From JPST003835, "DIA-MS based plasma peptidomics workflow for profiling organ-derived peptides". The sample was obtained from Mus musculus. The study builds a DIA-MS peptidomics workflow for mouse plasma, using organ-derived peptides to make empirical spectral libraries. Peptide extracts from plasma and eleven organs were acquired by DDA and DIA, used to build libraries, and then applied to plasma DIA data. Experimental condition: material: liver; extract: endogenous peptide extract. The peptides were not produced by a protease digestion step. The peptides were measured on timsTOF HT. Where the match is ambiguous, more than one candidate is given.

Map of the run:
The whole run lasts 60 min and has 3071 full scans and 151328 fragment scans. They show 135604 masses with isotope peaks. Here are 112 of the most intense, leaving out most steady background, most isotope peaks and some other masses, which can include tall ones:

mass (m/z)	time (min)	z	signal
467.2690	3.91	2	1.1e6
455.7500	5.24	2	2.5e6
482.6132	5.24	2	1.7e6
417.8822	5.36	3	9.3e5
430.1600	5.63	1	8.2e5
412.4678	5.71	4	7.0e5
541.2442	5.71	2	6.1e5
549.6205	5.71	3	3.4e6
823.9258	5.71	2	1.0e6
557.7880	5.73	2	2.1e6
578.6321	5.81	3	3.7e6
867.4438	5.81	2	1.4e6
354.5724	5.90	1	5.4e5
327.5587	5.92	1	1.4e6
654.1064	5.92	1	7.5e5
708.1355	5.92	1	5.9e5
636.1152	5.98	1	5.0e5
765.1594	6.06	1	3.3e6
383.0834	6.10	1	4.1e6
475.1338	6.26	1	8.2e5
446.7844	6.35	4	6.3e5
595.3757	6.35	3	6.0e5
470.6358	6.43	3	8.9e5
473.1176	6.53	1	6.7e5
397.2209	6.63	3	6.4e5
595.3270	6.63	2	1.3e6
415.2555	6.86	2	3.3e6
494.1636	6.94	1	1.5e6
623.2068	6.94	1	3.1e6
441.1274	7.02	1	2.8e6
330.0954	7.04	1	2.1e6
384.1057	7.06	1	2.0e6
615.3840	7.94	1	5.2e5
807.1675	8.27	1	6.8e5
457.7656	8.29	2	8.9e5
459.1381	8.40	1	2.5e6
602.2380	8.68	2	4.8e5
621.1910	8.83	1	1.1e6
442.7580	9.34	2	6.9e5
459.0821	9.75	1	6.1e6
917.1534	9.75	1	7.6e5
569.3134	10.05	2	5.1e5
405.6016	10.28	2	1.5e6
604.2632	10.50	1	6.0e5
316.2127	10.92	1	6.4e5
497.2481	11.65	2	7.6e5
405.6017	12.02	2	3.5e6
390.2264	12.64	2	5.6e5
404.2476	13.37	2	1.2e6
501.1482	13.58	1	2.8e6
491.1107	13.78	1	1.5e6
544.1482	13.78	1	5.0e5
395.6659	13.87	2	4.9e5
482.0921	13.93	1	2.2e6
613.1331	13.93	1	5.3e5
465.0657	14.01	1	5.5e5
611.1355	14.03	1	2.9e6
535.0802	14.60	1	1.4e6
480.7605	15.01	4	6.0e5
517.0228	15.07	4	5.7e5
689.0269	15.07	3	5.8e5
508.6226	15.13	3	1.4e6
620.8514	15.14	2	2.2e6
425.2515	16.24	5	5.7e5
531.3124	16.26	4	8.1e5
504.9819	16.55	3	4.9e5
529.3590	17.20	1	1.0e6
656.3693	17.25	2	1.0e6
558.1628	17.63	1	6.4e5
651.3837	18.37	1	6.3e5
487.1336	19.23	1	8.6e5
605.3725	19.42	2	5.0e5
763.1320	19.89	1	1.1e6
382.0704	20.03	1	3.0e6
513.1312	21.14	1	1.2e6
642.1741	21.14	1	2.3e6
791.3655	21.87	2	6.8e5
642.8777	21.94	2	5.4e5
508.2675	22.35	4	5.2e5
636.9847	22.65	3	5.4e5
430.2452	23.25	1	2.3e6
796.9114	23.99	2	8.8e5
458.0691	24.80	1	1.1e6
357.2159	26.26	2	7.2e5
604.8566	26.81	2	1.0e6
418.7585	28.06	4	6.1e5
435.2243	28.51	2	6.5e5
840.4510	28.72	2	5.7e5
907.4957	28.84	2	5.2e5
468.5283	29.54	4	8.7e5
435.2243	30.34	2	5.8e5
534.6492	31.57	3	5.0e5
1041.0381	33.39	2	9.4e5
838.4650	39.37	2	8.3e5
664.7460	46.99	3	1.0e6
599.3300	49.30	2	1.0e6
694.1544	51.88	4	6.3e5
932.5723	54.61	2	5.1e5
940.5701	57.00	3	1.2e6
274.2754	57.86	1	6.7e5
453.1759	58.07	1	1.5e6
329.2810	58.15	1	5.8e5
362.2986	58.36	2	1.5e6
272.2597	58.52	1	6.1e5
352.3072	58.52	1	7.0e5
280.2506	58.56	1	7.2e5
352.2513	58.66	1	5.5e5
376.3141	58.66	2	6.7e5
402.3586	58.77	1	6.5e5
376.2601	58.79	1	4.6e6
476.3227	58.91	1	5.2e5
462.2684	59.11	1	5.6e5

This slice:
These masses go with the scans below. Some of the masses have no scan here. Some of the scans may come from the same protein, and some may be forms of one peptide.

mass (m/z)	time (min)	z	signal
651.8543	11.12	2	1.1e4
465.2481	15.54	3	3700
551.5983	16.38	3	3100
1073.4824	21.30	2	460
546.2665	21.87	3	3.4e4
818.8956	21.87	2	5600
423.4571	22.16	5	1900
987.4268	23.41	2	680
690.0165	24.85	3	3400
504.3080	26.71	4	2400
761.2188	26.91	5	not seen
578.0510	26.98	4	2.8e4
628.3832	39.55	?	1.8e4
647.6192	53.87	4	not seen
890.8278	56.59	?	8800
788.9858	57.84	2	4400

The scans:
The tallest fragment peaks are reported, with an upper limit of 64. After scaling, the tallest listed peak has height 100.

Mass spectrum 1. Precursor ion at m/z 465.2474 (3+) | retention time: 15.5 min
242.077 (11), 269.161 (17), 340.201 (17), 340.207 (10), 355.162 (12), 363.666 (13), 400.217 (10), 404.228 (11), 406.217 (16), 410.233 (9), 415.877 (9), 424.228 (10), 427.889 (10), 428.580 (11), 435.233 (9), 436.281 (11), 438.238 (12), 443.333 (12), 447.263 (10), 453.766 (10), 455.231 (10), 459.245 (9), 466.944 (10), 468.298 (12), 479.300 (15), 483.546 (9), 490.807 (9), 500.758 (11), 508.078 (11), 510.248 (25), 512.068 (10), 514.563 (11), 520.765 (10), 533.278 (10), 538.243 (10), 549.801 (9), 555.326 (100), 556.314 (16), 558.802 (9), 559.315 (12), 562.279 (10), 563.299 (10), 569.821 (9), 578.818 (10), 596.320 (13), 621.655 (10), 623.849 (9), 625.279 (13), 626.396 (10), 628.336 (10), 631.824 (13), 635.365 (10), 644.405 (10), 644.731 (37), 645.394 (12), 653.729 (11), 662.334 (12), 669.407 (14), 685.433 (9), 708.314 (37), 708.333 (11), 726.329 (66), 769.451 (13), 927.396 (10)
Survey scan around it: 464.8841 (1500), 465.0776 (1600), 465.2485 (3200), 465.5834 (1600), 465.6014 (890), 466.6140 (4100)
Fragment ions: 269.161 y2, 340.201 y3, 468.298 y4, 555.326 y5, 769.451 y7, 623.849 y11++, 538.243 b4, 625.279 b5, 726.329 b6, 363.666 b6++, 563.299 b10++, 631.824 b11++, 708.314 b6-H2O, 510.248 a4, 459.245 parent-H2O+++
Proposed peptide: M(ox)SRFSTLSKAHL
Conf.: 99%
Runners-up: none close
Source protein: Peroxisomal sarcosine oxidase (Pipox, Q9D826)

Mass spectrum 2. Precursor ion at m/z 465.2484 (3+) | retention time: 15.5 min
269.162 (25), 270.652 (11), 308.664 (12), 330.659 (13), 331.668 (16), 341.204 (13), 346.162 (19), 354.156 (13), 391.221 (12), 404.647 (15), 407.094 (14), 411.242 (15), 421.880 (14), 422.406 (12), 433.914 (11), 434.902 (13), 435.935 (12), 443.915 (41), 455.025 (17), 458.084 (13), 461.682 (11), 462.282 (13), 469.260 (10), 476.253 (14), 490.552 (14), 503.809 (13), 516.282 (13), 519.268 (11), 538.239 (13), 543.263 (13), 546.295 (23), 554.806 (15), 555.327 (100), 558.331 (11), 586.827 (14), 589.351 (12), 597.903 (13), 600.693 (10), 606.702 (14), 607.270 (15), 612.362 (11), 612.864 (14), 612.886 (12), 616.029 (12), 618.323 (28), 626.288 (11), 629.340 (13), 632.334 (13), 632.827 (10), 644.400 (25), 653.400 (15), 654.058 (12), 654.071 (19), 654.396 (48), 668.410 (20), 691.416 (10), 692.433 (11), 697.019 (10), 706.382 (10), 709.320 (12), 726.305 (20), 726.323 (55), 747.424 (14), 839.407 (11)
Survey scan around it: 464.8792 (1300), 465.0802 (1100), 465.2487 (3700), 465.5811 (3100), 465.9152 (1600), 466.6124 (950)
Same precursor as scan 1 and at about the same time. The peaks in common include scan 1's b4, b6, y2 and y5.
Fragment ions: 269.162 y2, 555.327 y5, 668.410 y6, 538.239 b4, 726.323 b6, 839.407 b7, 607.270 b5-H2O, 443.915 parent-CH4SO+++
Proposed peptide: M(ox)SRFSTLSKAHL
Conf.: 90%
Runners-up: none close
Source protein: Peroxisomal sarcosine oxidase (Pipox, Q9D826)

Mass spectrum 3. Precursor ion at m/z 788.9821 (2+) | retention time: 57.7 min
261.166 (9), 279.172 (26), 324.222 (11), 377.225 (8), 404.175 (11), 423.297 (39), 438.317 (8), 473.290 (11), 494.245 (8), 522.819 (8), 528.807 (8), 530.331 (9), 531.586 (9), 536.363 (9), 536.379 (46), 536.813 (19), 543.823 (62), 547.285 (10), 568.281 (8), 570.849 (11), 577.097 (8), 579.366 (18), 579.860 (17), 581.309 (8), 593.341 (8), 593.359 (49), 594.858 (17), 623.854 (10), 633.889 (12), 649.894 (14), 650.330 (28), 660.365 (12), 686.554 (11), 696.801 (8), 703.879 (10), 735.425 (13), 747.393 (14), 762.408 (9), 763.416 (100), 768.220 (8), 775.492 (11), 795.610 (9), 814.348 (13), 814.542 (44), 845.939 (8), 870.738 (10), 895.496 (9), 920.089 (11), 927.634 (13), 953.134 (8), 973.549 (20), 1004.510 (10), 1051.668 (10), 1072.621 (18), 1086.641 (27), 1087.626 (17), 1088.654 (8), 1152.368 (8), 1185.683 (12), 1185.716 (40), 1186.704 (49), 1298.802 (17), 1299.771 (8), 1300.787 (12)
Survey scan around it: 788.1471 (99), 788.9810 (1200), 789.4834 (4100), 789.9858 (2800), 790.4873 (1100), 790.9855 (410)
Fragment ions: 279.172 y2, 814.542 y7, 927.634 y8, 650.330 b5, 763.416 b6, 973.549 b8, 1086.641 b9, 543.823 b9++, 1185.716 b10, 593.359 b10++, 1298.802 b11, 649.894 b11++, 1300.787 y11-NH3, 735.425 a6, 423.297 PILV internal, 536.379 PILVL internal
Proposed peptide: MKNYLLPILVLFL
Conf.: 99%
Runners-up: none close
Source protein: 11-beta-hydroxysteroid dehydrogenase 1 (Hsd11b1, P50172)

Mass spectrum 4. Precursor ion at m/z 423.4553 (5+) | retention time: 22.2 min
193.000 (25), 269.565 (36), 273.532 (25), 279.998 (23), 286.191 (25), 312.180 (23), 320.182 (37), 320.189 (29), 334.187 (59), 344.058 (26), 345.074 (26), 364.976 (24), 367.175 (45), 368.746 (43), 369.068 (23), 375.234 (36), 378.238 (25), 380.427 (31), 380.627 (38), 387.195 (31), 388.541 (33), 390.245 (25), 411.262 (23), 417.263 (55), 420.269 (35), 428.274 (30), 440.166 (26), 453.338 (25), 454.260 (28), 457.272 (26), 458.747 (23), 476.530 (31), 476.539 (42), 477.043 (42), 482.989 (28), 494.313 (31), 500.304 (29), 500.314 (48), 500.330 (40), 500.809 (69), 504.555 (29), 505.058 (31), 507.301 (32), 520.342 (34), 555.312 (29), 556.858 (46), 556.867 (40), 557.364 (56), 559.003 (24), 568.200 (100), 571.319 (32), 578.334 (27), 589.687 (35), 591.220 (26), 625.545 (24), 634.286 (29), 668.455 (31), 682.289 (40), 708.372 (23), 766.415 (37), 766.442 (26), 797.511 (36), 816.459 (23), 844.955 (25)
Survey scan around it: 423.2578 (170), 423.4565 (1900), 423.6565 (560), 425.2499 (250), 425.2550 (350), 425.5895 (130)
Fragment ions: none made
Proposed peptide: no peptide assigned

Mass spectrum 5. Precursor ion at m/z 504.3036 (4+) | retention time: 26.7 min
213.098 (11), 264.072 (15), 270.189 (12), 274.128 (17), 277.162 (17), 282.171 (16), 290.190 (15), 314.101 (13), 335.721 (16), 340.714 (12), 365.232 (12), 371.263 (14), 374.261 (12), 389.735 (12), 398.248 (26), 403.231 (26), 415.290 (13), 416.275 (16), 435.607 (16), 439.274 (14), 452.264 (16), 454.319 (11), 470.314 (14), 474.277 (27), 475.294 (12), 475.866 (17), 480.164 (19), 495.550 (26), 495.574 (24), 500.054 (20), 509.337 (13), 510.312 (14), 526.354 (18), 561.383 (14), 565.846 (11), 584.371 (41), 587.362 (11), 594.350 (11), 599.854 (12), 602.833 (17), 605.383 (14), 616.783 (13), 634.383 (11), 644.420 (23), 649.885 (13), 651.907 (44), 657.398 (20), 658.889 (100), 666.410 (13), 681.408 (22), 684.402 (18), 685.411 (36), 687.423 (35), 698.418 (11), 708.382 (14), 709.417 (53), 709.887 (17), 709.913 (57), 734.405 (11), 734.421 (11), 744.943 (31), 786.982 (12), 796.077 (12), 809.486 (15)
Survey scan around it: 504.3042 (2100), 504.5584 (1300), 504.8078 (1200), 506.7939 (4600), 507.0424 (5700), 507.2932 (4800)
Fragment ions: 403.231 y3, 587.362 y5, 684.402 y6, 658.889 y11++, 709.417 y12++, 744.943 y13++, 270.189 b2, 398.248 b3, 526.354 b4, 698.418 b6, 584.371 b10++, 649.885 y11-H2O++, 290.190 b5-H2O++, 681.408 b6-NH3, 340.714 b6-H2O++, 657.398 b11-NH3++, 500.054 parent-NH3++++, 709.913 y12++ iso1
Proposed peptide: RIQKATLSRLYPLALRD
Conf.: 99%
Runners-up: none close
Source protein: Peroxisome assembly protein 26 (Pex26, Q8BGI5)

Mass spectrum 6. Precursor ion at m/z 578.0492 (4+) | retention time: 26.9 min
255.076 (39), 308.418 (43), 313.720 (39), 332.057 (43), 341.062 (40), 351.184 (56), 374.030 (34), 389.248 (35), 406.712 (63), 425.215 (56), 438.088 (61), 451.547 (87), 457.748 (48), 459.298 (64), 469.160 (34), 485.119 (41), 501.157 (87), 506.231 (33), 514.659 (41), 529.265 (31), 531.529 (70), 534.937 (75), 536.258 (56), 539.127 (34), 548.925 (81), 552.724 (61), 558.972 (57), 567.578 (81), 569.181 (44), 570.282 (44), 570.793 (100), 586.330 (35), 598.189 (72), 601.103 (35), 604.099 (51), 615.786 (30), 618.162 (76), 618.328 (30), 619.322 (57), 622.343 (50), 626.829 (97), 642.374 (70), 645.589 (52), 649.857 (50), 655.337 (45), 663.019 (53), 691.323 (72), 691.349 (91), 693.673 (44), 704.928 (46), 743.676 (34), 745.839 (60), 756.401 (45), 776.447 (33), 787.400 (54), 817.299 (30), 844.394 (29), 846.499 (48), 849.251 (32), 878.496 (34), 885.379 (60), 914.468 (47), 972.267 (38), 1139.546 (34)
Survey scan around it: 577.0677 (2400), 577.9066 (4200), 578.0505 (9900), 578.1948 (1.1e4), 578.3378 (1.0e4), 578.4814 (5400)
Fragment ions: 406.712 y6++, 1139.546 y9, 570.282 y9++, 626.829 y10++, 691.349 y11++, 529.265 b9++
Proposed peptide: LHTVYQSVELPETHQMLRQ
Conf.: 60%
Runners-up: anything else - 40%
Source protein: Short-chain specific acyl-CoA dehydrogenase, mitochondrial (Acads, Q07417), if the peptide is right

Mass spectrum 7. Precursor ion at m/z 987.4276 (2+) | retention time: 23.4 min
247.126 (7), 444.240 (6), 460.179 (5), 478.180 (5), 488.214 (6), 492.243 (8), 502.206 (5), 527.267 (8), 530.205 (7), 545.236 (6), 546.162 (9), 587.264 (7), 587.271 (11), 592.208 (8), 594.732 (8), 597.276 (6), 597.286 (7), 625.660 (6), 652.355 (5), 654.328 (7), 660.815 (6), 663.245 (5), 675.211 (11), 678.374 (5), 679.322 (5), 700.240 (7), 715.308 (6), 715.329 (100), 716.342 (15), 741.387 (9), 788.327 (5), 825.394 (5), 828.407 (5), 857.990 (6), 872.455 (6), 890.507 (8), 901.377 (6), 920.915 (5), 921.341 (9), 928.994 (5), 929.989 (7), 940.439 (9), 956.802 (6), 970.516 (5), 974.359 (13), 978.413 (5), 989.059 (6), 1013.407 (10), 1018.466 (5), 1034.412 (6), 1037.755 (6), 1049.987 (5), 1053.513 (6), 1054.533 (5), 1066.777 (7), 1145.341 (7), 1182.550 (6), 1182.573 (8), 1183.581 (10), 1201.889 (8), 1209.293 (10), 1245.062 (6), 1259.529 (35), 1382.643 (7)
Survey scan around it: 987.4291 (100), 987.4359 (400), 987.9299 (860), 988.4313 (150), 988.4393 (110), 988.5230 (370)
Fragment ions: 247.126 y2, 592.208 y5, 663.245 y6, 921.341 y8, 1034.412 y9, 1259.529 y11, 587.264 b5, 715.329 b6, 940.439 b8, 1053.513 b9, 527.267 b9++, 1182.573 b10, 1382.643 b12, 920.915 b16++, 978.413 parent-H2O++, 597.286 PQLEE internal, 1183.581 b10 iso1
Proposed peptide: (ac)-TEKDAQPQLEEADDDLD
Conf.: 99%
Runners-up: none close
Source protein: Rho GDP-dissociation inhibitor 2 (Arhgdib, Q61599)

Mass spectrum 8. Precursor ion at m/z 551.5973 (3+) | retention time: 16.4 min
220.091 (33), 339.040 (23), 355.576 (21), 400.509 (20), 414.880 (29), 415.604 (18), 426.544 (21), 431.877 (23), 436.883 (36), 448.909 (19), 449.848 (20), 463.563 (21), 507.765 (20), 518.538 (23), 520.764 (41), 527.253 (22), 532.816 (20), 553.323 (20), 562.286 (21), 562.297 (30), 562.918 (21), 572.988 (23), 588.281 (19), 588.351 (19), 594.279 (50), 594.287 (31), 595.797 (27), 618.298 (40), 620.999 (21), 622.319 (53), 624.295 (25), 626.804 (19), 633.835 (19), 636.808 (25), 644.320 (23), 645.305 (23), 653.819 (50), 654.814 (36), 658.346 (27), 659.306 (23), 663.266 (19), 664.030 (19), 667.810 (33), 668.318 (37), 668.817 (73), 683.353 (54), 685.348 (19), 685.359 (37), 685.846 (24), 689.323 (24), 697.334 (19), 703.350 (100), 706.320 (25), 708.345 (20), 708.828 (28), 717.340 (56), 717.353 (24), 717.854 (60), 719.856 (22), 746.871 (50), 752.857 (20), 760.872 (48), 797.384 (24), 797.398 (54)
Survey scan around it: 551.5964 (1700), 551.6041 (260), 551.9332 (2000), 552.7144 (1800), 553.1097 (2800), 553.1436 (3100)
Fragment ions: 220.091 y2, 683.353 b5, 797.398 b6, 520.764 b8++, 594.279 b9++, 667.810 b10++, 717.353 b11++, 760.872 b12++, 659.306 b10-NH3++, 708.345 b11-H2O++, 708.828 b11-NH3++, 668.318 b10++ iso1
Proposed peptide: SLRYYNKDM(ox)FVSN
Conf.: 99%
Runners-up: none close
Source protein: 11-beta-hydroxysteroid dehydrogenase 1 (Hsd11b1, P50172)

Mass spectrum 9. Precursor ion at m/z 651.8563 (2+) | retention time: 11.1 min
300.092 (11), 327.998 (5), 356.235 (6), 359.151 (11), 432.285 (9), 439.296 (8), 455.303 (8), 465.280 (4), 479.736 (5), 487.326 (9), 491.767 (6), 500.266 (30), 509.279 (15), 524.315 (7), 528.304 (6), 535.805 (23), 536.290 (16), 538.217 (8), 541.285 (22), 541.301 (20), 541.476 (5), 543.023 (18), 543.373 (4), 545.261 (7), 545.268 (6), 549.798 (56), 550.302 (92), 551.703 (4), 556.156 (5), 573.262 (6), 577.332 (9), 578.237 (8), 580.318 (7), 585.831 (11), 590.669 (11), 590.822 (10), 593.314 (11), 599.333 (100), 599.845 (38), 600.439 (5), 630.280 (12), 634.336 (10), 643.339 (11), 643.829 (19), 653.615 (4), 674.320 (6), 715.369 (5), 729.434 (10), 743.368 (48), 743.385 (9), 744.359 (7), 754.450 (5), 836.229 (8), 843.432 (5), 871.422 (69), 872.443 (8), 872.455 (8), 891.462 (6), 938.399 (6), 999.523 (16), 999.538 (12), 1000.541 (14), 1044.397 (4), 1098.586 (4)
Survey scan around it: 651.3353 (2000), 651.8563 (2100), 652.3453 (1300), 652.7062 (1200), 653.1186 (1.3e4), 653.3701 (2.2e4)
Fragment ions: 432.285 y4, 573.262 b5, 630.280 b6, 743.368 b7, 871.422 b8, 999.523 b9, 500.266 b9++, 1098.586 b10, 549.798 b10++, 599.333 b11++, 541.285 b10-NH3++, 590.822 b11-NH3++, 545.268 a5, 715.369 a7, 843.432 a8, 643.339 parent-NH3++
Proposed peptide: ARSEEGLQKVVS
Conf.: 99%
Runners-up: none close
Source protein: 11-beta-hydroxysteroid dehydrogenase 1 (Hsd11b1, P50172)

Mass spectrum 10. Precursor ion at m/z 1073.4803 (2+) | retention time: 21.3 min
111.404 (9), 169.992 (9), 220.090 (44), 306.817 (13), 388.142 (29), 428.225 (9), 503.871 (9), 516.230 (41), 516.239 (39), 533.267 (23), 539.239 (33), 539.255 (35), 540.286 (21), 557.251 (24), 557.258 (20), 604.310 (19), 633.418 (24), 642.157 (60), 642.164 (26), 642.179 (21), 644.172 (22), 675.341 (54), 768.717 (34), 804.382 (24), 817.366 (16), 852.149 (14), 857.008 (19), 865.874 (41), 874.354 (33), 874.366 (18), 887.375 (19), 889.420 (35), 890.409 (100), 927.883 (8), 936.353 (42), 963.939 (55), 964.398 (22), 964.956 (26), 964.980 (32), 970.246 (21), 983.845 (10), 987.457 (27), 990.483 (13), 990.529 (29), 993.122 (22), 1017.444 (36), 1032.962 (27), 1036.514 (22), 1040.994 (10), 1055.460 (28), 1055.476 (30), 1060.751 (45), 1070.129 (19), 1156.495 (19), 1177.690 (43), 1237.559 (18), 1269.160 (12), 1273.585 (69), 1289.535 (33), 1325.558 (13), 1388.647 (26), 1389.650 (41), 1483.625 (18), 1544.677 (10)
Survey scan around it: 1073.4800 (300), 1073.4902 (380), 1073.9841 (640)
Fragment ions: 220.090 y2, 533.267 y5, 604.310 y6, 675.341 y7, 804.382 y8, 990.483 y10, 1273.585 y13, 557.258 b5, 1156.495 b12, 963.939 b20++, 388.142 y4-NH3, 516.239 y5-NH3, 539.239 b5-H2O, 1325.558 b14-NH3
Proposed peptide: (ac)-AENSLSDGGPADSVEAAKNASN
Conf.: 90%
Runners-up: none close
Source protein: Nucleosome assembly protein 1-like 4 (Nap1l4, Q78ZA7)

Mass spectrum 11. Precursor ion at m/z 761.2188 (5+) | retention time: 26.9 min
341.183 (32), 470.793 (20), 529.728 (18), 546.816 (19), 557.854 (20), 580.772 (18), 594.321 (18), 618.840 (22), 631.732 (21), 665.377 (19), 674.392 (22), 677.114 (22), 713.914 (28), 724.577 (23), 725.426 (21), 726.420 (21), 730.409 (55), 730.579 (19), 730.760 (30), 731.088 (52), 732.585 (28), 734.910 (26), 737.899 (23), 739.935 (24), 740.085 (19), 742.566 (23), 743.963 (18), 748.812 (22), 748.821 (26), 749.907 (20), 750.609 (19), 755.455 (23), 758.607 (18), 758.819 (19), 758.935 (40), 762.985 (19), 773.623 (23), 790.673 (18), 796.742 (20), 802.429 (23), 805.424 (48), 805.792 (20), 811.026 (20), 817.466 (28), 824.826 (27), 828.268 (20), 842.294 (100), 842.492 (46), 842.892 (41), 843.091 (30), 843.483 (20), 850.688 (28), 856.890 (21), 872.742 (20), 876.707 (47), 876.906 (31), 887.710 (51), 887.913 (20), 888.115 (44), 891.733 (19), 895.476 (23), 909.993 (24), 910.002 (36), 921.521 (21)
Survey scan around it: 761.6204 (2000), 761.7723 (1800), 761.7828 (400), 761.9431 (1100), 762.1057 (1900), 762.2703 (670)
Fragment ions: none made
Proposed peptide: no confident match

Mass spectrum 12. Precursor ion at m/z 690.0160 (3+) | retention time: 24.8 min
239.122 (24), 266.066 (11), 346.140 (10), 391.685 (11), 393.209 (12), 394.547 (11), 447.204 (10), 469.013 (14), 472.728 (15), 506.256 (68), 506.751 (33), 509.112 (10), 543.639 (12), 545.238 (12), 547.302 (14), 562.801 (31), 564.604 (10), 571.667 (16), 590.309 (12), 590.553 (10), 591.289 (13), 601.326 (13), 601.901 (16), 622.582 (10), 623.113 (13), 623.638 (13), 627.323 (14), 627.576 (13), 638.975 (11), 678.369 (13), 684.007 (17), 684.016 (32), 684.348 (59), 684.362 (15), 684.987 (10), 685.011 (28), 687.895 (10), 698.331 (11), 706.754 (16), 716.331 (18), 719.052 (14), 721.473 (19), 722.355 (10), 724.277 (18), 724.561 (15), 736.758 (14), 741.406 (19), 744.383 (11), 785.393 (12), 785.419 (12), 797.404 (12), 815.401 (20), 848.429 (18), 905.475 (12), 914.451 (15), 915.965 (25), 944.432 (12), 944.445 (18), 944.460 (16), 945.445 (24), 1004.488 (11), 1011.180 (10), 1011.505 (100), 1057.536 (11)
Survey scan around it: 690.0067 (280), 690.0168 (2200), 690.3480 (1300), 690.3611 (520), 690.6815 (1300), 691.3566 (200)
Fragment ions: 547.302 y4, 684.362 y5, 785.419 y6, 393.209 y6++, 914.451 y7, 1011.505 y8, 506.256 y8++, 562.801 y9++, 627.323 y10++, 716.331 b6, 815.401 b7, 944.445 b8, 472.728 b8++, 1057.536 b9, 698.331 b6-H2O, 797.404 b7-H2O, 684.007 parent-H2O+++, 684.348 parent-NH3+++
Proposed peptide: HTVYQSVELPETHQMLR
Conf.: 99%
Runners-up: none close
Source protein: Short-chain specific acyl-CoA dehydrogenase, mitochondrial (Acads, Q07417)

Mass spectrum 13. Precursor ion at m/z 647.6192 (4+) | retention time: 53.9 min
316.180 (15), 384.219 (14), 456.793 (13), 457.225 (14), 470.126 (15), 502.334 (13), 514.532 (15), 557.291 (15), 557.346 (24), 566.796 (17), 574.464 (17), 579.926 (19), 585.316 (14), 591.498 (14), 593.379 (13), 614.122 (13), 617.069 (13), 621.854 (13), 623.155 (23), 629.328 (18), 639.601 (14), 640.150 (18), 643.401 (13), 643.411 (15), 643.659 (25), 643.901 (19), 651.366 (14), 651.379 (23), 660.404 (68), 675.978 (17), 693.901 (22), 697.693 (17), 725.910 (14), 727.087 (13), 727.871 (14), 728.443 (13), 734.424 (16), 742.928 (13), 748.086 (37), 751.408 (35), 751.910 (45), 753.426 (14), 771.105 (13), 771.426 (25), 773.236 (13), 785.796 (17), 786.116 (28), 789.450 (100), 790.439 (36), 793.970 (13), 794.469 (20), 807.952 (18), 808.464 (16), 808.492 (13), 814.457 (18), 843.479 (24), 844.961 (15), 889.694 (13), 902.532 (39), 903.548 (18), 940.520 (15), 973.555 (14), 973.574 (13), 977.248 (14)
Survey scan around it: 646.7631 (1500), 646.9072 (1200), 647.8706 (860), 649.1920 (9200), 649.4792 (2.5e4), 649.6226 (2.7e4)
Fragment ions: 502.334 y4, 660.404 y6, 789.450 y7, 902.532 y8, 973.574 y9, 557.346 b9++, 751.408 b13++, 807.952 b14++, 843.479 b15++, 748.086 b20+++, 771.426 y7-H2O, 751.910 b13++ iso1
Proposed peptide: KLQNIQFKLADMALALESARLLT
Conf.: 90%
Runners-up: none close
Source protein: Short-chain specific acyl-CoA dehydrogenase, mitochondrial (Acads, Q07417)

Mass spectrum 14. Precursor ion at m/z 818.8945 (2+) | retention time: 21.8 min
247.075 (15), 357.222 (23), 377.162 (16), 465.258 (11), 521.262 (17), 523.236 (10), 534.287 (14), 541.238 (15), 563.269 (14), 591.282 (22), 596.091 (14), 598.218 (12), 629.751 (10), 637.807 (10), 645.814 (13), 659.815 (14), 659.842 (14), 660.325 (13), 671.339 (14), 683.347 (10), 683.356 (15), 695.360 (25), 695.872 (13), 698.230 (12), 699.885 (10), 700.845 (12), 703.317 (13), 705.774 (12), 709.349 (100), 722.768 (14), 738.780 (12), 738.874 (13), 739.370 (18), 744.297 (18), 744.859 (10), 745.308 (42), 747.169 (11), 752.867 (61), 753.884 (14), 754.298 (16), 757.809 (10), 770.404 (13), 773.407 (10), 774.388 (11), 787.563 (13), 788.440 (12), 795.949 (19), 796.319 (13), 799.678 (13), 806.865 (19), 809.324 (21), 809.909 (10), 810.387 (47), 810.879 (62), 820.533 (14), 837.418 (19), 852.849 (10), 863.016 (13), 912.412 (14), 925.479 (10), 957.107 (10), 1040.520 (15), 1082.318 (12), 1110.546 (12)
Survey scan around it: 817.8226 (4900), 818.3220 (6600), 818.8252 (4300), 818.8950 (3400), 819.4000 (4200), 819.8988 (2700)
Compared with scan 8, this peptide measures about 16.00 Da lighter. Shared peaks include that scan's b5. Moved by the same mass, divided by the ion's charge: scan 8's b10++ to 659.815, b11++ to 709.349, b12++ to 752.867.
Fragment ions: 357.222 b3, 683.347 b5, 925.479 b7, 1040.520 b8, 659.815 b10++, 709.349 b11++, 752.867 b12++, 700.845 b11-NH3++, 810.387 parent-NH3++
Proposed peptide: SLRYYNKDMFVSN
Conf.: 99%
Runners-up: none close
Source protein: 11-beta-hydroxysteroid dehydrogenase 1 (Hsd11b1, P50172)

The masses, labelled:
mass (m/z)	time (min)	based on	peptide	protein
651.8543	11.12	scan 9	ARSEEGLQKVVS	Hsd11b1
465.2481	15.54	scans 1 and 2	M(ox)SRFSTLSKAHL	Pipox
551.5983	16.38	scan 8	SLRYYNKDM(ox)FVSN	Hsd11b1
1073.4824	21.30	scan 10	(ac)-AENSLSDGGPADSVEAAKNASN	Nap1l4
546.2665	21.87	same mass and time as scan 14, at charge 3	SLRYYNKDMFVSN	Hsd11b1
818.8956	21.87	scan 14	SLRYYNKDMFVSN	Hsd11b1
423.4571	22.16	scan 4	unknown	-
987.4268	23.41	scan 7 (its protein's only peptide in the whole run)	(ac)-TEKDAQPQLEEADDDLD	Arhgdib (rests on one peptide)
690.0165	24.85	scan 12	HTVYQSVELPETHQMLR	Acads
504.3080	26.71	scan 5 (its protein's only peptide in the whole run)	RIQKATLSRLYPLALRD	Pex26 (rests on one peptide)
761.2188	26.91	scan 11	unknown	-
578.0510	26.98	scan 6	LHTVYQSVELPETHQMLRQ (uncertain)	Acads, if the peptide is right
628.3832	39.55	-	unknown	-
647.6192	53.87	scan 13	KLQNIQFKLADMALALESARLLT	Acads
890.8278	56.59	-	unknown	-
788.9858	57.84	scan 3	MKNYLLPILVLFL	Hsd11b1

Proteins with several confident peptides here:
- Scans 3, 8, 9 and 14: 3 peptides of 11-beta-hydroxysteroid dehydrogenase 1 (Hsd11b1, P50172). These scans cover residues 4-16, 65-76 and 280-292 of its 292 residues.
- Scans 12 and 13: 2 peptides of Short-chain specific acyl-CoA dehydrogenase, mitochondrial (Acads, Q07417). These scans cover residues 26-42 and 306-328 of its 412 residues. Scan 6 may belong here too.